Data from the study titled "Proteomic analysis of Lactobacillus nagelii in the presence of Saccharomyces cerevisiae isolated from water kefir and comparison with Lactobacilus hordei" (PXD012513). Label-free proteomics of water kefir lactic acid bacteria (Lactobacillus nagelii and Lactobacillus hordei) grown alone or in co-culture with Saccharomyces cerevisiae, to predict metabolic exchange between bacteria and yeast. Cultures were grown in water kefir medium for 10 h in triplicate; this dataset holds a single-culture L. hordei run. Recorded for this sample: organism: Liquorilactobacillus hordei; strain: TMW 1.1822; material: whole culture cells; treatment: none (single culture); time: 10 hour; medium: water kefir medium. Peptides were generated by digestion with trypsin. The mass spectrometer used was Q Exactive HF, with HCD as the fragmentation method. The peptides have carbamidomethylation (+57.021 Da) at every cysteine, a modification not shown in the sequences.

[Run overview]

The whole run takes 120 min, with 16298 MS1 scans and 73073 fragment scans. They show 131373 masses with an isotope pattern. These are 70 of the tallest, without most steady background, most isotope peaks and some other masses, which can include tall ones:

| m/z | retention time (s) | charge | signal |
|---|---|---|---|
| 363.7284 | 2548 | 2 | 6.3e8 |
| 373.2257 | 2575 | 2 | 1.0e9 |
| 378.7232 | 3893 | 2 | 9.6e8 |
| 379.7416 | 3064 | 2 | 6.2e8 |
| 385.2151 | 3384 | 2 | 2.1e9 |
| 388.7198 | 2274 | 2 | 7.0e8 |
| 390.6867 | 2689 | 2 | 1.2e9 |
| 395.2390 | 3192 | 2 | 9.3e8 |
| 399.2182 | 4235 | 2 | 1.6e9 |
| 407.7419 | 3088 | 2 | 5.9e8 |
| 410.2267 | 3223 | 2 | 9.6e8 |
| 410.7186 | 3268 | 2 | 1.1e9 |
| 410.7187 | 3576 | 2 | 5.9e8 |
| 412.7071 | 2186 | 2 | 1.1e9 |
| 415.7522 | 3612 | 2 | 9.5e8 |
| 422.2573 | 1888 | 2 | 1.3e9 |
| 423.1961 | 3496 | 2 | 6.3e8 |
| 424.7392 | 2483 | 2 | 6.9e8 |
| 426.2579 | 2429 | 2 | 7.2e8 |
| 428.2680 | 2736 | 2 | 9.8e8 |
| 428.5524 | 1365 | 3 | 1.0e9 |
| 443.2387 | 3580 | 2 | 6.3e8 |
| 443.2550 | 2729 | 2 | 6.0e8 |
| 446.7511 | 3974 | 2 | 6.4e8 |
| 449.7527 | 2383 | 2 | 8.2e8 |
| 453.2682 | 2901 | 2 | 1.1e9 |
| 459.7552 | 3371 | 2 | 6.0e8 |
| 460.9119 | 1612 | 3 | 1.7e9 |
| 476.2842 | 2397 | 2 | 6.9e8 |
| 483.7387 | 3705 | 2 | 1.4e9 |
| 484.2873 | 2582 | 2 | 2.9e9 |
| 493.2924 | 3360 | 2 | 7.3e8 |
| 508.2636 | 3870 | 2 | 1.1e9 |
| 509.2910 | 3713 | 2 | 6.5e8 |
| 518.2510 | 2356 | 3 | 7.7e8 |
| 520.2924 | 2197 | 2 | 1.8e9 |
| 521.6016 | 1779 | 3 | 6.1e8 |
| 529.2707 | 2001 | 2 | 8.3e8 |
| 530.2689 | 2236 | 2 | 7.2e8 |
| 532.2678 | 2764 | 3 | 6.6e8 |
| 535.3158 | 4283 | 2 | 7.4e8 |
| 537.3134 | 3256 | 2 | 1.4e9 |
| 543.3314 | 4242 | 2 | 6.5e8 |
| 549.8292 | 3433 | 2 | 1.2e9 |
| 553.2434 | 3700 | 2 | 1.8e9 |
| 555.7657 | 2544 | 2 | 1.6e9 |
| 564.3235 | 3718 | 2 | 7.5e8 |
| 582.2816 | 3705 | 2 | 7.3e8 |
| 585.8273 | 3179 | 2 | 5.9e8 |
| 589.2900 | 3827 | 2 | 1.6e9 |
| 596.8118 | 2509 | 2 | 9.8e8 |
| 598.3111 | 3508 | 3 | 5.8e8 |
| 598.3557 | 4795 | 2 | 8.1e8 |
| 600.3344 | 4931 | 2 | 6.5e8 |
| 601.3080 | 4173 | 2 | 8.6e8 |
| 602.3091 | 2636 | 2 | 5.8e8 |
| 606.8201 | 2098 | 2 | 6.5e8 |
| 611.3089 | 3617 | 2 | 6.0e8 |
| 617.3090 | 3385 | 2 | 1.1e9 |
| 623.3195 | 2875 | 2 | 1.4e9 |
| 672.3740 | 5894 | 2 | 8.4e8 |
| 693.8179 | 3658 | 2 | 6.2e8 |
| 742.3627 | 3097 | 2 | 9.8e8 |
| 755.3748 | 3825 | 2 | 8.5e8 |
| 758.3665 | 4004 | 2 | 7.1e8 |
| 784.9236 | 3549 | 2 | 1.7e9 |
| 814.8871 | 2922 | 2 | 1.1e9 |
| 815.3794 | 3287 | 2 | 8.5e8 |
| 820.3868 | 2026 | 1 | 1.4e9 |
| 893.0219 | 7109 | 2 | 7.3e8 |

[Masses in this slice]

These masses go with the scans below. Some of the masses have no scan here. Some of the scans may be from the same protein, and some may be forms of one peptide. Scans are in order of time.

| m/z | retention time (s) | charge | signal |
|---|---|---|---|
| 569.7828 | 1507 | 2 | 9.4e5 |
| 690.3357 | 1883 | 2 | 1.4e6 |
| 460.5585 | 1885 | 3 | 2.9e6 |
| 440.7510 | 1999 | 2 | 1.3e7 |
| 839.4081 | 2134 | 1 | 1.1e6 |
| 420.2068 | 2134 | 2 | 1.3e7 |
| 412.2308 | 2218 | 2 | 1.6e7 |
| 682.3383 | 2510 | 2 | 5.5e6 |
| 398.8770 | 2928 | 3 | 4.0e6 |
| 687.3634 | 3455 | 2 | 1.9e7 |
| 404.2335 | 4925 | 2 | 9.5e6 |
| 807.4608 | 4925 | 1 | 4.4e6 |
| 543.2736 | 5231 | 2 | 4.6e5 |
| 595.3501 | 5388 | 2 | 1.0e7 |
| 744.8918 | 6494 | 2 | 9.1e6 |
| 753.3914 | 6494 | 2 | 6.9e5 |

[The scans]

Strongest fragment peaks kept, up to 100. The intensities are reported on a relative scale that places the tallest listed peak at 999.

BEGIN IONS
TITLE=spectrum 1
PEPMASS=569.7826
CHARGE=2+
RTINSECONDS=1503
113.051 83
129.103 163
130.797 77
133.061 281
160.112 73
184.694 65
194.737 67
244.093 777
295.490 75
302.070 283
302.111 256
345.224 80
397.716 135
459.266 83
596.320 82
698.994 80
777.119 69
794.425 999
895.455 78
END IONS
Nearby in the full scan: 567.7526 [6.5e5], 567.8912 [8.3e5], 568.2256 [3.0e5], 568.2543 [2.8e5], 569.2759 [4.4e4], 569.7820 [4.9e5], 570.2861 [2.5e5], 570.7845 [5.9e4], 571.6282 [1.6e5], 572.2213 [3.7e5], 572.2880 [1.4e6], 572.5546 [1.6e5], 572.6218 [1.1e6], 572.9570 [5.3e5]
What each peak is: 345.224 (y3 +LGR), 459.266 (y4 +N), 596.320 (y5 +H), 794.425 (y7 +PT), 397.716 (y7++), 244.093 (b2 +DQ)
Hits:
#1 DQTPTHNLGR: 0.99

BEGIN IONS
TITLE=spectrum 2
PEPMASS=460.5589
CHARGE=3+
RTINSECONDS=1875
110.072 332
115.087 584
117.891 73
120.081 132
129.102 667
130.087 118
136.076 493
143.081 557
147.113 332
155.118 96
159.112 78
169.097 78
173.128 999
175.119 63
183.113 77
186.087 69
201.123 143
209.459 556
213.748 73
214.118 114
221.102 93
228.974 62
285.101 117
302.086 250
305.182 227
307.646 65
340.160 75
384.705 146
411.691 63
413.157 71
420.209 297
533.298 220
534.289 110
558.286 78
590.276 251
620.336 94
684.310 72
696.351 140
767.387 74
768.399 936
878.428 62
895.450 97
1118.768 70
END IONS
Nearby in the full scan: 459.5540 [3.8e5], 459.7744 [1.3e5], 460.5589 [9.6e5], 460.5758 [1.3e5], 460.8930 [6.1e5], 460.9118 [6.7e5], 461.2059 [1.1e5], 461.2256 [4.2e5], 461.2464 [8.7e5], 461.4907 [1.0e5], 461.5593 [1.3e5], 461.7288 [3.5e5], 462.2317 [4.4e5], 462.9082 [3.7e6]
What each peak is: 147.113 (y1 +K), 305.182 (y3 +SA), 420.209 (y4 +D), 533.298 (y5 +L), 696.351 (y6 +Y), 767.387 (y7 +A), 895.450 (y8 +Q), 590.276 (y10++ +M[+15.9949]H), 201.123 (b2 +TV), 684.310 (b6), 129.102 (y1-H2O), 130.087 (y1-NH3), 878.428 (y8-NH3), 183.113 (b2-H2O), 173.128 (a2), 285.101 (internal M[+15.9949]H), 413.157 (internal M[+15.9949]HQ), 110.072 (immonium H), 136.076 (immonium Y)
Hits:
#1 TVM[+15.9949]HQAYLDSAK: 0.98

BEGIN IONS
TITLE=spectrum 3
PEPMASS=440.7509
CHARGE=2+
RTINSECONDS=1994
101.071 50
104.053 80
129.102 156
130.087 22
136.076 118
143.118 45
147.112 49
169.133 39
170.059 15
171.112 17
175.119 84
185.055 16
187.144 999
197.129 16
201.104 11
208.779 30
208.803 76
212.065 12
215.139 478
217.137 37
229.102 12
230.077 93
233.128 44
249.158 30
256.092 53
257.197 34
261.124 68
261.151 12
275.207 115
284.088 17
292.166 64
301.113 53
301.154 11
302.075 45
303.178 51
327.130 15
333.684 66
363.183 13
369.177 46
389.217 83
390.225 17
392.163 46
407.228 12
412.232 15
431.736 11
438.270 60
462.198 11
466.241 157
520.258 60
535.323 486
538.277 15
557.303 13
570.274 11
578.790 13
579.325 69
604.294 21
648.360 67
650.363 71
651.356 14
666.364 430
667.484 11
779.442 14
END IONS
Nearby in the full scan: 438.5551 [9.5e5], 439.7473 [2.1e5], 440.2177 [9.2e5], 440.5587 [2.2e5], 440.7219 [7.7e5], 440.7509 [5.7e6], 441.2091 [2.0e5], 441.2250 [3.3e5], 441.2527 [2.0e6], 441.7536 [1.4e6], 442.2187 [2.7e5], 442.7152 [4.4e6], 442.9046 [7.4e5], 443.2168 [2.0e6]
What each peak is: 147.112 (y1 +K), 275.207 (y2 +K), 438.270 (y3 +Y), 535.323 (y4 +P), 666.364 (y5 +M), 333.684 (y5++), 779.442 (y6 +L), 390.225 (y6++), 215.139 (b2 +TL), 129.102 (y1-H2O), 130.087 (y1-NH3), 257.197 (y2-H2O), 197.129 (b2-H2O), 187.144 (a2), 201.104 (internal MP-CO), 229.102 (internal MP), 233.128 (internal PY-CO), 261.124 (internal PY), 292.166 (internal YK), 389.217 (internal PYK), 392.163 (internal MPY), 520.258 (internal MPYK), 104.053 (immonium M), 136.076 (immonium Y)
Hits:
#1 TLMPYKK: 0.99
Likely also present: DNALYQR, charge 2, m/z 440.22; its peaks: 175.119 (y1), 230.077 (b2), 301.113 (b3), 303.178 (y2), 466.241 (y3), 579.325 (y4), 650.363 (y5)

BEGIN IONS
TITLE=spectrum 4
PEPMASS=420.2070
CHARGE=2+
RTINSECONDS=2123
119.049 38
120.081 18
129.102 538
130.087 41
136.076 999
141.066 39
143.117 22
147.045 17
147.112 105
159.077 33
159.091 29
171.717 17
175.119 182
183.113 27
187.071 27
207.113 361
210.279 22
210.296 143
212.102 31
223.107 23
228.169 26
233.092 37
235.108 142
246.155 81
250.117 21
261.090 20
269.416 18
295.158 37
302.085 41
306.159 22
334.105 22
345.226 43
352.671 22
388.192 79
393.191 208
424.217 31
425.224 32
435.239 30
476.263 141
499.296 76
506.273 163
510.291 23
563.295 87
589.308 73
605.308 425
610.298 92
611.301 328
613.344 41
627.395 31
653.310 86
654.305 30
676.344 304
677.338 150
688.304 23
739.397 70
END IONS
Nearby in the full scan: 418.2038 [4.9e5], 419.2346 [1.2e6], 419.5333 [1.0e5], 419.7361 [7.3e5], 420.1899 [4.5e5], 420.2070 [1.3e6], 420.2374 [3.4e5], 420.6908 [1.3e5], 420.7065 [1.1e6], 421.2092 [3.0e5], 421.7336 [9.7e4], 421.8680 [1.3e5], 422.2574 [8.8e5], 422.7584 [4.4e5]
What each peak is: 175.119 (y1 +R), 246.155 (y2 +A), 345.226 (y3 +V), 476.263 (y4 +M), 605.308 (y5 +E), 676.344 (y6 +A), 235.108 (b2 +YA), 207.113 (a2), 261.090 (internal EM), 136.076 (immonium Y)
Hits:
#1 YAEMVAR: 0.99

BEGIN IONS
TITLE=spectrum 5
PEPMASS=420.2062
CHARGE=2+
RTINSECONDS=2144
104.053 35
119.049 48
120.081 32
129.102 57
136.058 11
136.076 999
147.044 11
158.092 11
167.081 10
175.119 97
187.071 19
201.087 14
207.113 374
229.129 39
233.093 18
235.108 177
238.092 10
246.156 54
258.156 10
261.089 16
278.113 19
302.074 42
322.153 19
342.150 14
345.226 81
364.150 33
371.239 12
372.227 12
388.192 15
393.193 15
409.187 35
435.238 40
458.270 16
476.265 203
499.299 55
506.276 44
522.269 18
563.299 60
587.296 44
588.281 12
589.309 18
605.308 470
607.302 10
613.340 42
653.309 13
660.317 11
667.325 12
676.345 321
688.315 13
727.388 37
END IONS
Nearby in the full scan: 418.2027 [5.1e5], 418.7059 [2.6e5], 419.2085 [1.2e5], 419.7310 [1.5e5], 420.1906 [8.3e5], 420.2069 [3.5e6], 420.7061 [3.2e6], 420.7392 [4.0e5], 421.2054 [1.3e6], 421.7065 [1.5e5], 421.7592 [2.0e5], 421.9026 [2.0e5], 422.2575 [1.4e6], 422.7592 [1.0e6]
The same precursor as scan 4 and at about the same time. Recurring here: scan 4's b2, y1, y2, y3, y4, y5 and y6.
What each peak is: 175.119 (y1 +R), 246.156 (y2 +A), 345.226 (y3 +V), 476.265 (y4 +M), 605.308 (y5 +E), 676.345 (y6 +A), 235.108 (b2 +YA), 364.150 (b3 +E), 158.092 (y1-NH3), 229.129 (y2-NH3), 587.296 (y5-H2O), 588.281 (y5-NH3), 207.113 (a2), 201.087 (internal AE), 261.089 (internal EM), 104.053 (immonium M), 136.076 (immonium Y)
Hits:
#1 YAEMVAR: 0.99

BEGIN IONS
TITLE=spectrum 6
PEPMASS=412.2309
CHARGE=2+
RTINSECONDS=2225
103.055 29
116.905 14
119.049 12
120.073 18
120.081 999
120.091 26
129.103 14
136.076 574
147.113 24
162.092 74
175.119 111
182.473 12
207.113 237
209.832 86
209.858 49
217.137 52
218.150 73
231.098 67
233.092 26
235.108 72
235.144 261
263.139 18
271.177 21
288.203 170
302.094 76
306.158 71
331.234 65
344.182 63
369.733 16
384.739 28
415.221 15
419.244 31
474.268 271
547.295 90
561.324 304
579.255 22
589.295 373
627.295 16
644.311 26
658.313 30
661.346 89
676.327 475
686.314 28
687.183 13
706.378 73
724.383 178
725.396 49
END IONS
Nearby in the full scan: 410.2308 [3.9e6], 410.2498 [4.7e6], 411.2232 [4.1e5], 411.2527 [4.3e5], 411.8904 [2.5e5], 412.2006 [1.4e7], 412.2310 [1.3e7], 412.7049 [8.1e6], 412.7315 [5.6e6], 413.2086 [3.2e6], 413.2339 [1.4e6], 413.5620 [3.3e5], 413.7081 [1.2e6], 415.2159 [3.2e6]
What each peak is: 147.113 (y1 +K), 218.150 (y2 +A), 331.234 (y3 +L), 561.324 (y5 +TE), 724.383 (y6 +Y), 263.139 (b2 +VY), 129.103 (y1-H2O), 706.378 (y6-H2O), 235.144 (a2), 344.182 (internal TEL), 415.221 (internal TELA), 136.076 (immonium Y)
Hits:
#1 VYTELAK: 0.98

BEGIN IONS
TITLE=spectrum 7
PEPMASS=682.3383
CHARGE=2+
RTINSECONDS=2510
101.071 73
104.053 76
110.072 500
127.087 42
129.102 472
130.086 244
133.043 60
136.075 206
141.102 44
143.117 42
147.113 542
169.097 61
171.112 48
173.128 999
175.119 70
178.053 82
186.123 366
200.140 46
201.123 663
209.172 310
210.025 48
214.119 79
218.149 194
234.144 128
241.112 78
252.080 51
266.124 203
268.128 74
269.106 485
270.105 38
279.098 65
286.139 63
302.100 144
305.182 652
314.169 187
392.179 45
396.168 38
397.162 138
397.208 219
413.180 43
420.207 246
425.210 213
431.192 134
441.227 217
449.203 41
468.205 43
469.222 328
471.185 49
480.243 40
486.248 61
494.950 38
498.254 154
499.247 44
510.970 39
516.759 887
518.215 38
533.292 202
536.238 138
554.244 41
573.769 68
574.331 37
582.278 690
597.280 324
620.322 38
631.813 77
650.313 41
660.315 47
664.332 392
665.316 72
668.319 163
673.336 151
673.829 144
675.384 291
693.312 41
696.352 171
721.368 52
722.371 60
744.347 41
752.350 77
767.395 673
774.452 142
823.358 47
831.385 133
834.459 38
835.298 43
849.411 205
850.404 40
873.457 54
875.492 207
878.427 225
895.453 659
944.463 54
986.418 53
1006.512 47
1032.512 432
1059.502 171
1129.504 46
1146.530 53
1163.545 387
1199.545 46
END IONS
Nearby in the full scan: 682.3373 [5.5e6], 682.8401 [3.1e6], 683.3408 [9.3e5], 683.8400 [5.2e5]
Relative to scan 2, this peptide measures about 15.99 Da lighter. The peaks in common include that scan's b2, y1, y3, y4, y5, y6, y7 and y8. Shifted by that mass, divided by the ion's charge: scan 2's b6 to 668.319, y10++ to 582.278.
What each peak is: 147.113 (y1 +K), 218.149 (y2 +A), 305.182 (y3 +S), 420.207 (y4 +D), 533.292 (y5 +L), 696.352 (y6 +Y), 767.395 (y7 +A), 895.453 (y8 +Q), 1032.512 (y9 +H), 516.759 (y9++), 1163.545 (y10 +M), 582.278 (y10++), 631.813 (y11++ +V), 201.123 (b2 +TV), 469.222 (b4 +MH), 597.280 (b5 +Q), 668.319 (b6 +A), 831.385 (b7 +Y), 944.463 (b8 +L), 1059.502 (b9 +D), 1146.530 (b10 +S), 573.769 (b10++), 129.102 (y1-H2O), 130.086 (y1-NH3), 200.140 (y2-H2O), 878.427 (y8-NH3), 650.313 (b6-H2O), 1129.504 (b10-NH3), 1199.545 (b11-H2O), 173.128 (a2), 441.227 (a4), 673.336 (precursor-H2O++), 673.829 (precursor-NH3++), 241.112 (internal MH-CO), 266.124 (internal HQ), 269.106 (internal MH), 392.179 (internal YLD), 397.162 (internal MHQ), 468.205 (internal MHQA), 101.071 (immonium Q), 104.053 (immonium M), 110.072 (immonium H), 136.075 (immonium Y)
Hits:
#1 TVMHQAYLDSAK: 0.99

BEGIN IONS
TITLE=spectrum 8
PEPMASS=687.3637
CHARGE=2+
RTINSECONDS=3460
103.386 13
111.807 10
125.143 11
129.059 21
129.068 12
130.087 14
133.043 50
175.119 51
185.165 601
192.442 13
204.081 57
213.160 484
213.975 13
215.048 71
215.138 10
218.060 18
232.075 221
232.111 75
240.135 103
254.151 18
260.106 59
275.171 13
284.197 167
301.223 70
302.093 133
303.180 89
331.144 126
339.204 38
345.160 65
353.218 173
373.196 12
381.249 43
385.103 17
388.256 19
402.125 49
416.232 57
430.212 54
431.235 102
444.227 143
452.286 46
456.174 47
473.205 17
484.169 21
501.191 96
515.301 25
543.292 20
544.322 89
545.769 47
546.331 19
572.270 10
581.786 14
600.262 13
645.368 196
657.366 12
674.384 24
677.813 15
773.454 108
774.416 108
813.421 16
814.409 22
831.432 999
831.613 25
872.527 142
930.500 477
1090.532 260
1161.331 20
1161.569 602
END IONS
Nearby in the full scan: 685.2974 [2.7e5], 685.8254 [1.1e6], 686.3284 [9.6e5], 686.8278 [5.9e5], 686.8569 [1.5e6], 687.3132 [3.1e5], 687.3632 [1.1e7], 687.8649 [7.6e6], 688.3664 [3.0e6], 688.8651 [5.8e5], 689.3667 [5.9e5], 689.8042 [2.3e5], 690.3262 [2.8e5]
What each peak is: nothing assigned
Hits: not identified

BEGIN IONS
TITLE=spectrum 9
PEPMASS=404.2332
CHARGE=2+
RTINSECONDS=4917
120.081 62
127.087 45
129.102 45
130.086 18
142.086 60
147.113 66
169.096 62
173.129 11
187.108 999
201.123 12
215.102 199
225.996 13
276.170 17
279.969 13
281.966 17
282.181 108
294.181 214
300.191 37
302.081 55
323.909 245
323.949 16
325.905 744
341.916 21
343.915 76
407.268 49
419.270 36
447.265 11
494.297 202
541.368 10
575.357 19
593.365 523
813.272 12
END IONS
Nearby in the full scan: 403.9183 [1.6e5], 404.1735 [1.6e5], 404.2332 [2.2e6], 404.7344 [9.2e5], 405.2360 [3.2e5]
What each peak is: 147.113 (y1 +K), 294.181 (y2 +F), 407.268 (y3 +L), 494.297 (y4 +S), 593.365 (y5 +V), 215.102 (b2 +DV), 129.102 (y1-H2O), 130.086 (y1-NH3), 276.170 (y2-H2O), 575.357 (y5-H2O), 187.108 (a2), 173.129 (internal SL-CO), 201.123 (internal SL), 282.181 (internal VSL-H2O), 300.191 (internal VSL), 120.081 (immonium F)
Hits:
#1 DVVSLFK: 0.99

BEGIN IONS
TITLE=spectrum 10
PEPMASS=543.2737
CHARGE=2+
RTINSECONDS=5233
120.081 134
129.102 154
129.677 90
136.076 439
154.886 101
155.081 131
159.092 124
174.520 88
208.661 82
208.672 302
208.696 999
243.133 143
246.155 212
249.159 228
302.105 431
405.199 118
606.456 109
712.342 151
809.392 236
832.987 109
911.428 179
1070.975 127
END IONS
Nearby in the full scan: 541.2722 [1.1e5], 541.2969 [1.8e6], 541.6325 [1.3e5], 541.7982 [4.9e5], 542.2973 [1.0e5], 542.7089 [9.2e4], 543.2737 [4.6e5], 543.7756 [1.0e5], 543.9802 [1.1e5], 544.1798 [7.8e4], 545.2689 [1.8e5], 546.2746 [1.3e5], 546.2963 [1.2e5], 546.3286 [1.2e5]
What each peak is: 246.155 (y2 +AR), 712.342 (y6), 809.392 (y7 +P), 405.199 (y7++), 911.428 (b8), 249.159 (a2), 120.081 (immonium F), 136.076 (immonium Y)
Hits:
#1 YLPGFFDAR: 0.80
#2 anything else: 0.20

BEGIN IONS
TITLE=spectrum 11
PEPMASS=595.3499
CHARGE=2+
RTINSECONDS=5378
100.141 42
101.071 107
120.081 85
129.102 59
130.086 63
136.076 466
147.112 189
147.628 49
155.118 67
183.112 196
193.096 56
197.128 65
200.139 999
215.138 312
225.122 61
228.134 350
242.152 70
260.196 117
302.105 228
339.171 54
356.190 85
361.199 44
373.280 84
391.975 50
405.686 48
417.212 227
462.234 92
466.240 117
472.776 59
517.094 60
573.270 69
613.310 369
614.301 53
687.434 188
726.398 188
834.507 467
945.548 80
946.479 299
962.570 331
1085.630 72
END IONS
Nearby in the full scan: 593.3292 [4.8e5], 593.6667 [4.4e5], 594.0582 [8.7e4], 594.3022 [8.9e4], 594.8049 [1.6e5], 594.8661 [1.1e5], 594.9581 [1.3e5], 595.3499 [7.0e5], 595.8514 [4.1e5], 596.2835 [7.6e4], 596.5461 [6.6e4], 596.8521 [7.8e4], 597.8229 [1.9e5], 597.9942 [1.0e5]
What each peak is: 147.112 (y1 +K), 260.196 (y2 +I), 373.280 (y3 +I), 687.434 (y6 +SNI), 834.507 (y7 +F), 962.570 (y8 +Q), 228.134 (b2 +NL), 356.190 (b3 +Q), 129.102 (y1-H2O), 130.086 (y1-NH3), 472.776 (y8-H2O++), 573.270 (b5-NH3), 200.139 (a2), 462.234 (internal FSNI), 101.071 (immonium Q), 120.081 (immonium F)
Hits:
#1 NLQFSNIIIK: 0.99

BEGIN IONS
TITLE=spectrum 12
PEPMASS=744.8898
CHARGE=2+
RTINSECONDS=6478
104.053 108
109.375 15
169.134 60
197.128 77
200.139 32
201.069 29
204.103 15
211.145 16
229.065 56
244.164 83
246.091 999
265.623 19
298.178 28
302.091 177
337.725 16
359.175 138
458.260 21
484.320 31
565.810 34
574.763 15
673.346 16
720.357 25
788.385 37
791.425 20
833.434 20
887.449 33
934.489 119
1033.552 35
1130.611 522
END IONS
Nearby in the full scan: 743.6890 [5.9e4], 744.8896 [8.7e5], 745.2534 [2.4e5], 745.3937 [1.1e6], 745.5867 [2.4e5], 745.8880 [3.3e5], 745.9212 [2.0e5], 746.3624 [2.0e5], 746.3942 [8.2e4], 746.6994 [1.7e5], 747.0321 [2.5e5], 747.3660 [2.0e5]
What each peak is: 244.164 (y2 +PK), 458.260 (y4 +DV), 720.357 (y6 +FD), 833.434 (y7 +L), 934.489 (y8 +T), 1033.552 (y9 +V), 1130.611 (y10 +P), 565.810 (y10++), 246.091 (b2 +MN), 359.175 (b3 +I), 229.065 (b2-NH3), 169.134 (internal PV-CO), 197.128 (internal PV), 211.145 (internal IP), 298.178 (internal PVT), 104.053 (immonium M)
Hits:
#1 MNIPVTLFDDVPK: 0.99

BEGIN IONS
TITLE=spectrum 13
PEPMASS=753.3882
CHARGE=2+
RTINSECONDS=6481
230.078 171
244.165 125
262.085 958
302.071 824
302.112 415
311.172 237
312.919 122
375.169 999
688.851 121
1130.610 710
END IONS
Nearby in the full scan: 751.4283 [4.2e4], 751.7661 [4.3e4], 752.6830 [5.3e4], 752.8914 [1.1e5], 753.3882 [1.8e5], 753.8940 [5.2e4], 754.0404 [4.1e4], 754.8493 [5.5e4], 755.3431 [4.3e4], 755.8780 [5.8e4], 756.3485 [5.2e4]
What each peak is: 244.165 (y2 +PK), 1130.610 (y10), 262.085 (b2 +M[+15.9949]N), 375.169 (b3 +I), 311.172 (b3-CH4SO)
Hits:
#1 M[+15.9949]NIPVTLFDDVPK at M+1: 0.70
#2 anything else: 0.30

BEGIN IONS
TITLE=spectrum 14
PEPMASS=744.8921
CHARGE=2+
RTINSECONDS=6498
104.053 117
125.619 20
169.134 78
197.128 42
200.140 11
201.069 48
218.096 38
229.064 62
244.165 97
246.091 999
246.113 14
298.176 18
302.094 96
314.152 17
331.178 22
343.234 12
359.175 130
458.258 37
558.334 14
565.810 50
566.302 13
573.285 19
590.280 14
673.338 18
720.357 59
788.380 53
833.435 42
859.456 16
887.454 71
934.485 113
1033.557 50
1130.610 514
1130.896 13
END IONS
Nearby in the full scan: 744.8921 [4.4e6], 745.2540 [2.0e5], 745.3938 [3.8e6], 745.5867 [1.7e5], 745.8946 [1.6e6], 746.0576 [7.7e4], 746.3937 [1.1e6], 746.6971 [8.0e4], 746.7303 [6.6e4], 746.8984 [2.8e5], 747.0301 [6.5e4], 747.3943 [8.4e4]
Same precursor as scan 12 and at about the same time. Shared peaks include that scan's y2, y4, y6, y7, y8, y9, y10 and y10++.
What each peak is: 244.165 (y2 +PK), 343.234 (y3 +V), 458.258 (y4 +D), 573.285 (y5 +D), 720.357 (y6 +F), 833.435 (y7 +L), 934.485 (y8 +T), 1033.557 (y9 +V), 1130.610 (y10 +P), 565.810 (y10++), 246.091 (b2 +MN), 359.175 (b3 +I), 229.064 (b2-NH3), 218.096 (a2), 331.178 (a3), 169.134 (internal PV-CO), 197.128 (internal PV), 298.176 (internal PVT), 104.053 (immonium M)
Hits:
#1 MNIPVTLFDDVPK: 0.99

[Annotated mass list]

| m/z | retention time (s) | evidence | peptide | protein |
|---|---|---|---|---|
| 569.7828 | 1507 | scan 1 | DQTPTHNLGR | Serine hydrolase (A0A3S6QUT9) |
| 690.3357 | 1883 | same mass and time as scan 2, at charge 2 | TVM[+15.9949]HQAYLDSAK | AAA domain-containing protein (A0A3S6QSK9) |
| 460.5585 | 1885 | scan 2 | TVM[+15.9949]HQAYLDSAK | AAA domain-containing protein (A0A3S6QSK9) |
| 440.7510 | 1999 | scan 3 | TLMPYKK | AAA domain-containing protein (A0A3S6QSK9) |
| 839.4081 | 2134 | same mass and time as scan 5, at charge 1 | YAEMVAR | AAA domain-containing protein (A0A3S6QSK9) |
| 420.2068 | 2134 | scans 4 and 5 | YAEMVAR | AAA domain-containing protein (A0A3S6QSK9) |
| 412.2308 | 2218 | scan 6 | VYTELAK | AAA domain-containing protein (A0A3S6QSK9) |
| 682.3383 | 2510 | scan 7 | TVMHQAYLDSAK | AAA domain-containing protein (A0A3S6QSK9) |
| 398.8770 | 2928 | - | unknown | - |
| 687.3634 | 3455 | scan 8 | unknown | - |
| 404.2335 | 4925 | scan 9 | DVVSLFK | AAA domain-containing protein (A0A3S6QSK9) |
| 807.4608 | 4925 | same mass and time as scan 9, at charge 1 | DVVSLFK | AAA domain-containing protein (A0A3S6QSK9) |
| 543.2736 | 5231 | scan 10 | YLPGFFDAR (uncertain) | Serine hydrolase (A0A3S6QUT9), if the peptide is right |
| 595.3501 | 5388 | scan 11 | NLQFSNIIIK | AAA domain-containing protein (A0A3S6QSK9) |
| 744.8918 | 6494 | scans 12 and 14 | MNIPVTLFDDVPK | AAA domain-containing protein (A0A3S6QSK9) |
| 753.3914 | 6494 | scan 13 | M[+15.9949]NIPVTLFDDVPK at M+1 (uncertain) | AAA domain-containing protein (A0A3S6QSK9), if the peptide is right |

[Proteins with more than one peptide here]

- Scans 2, 3, 4, 5, 6, 7, 9, 11, 12 and 14: 7 peptides of AAA domain-containing protein (BSQ49_12710, A0A3S6QSK9, Liquorilactobacillus hordei). These scans cover residues 116-122, 194-205, 212-221 and 226-259 of its 265 residues. Scan 13 may belong here too.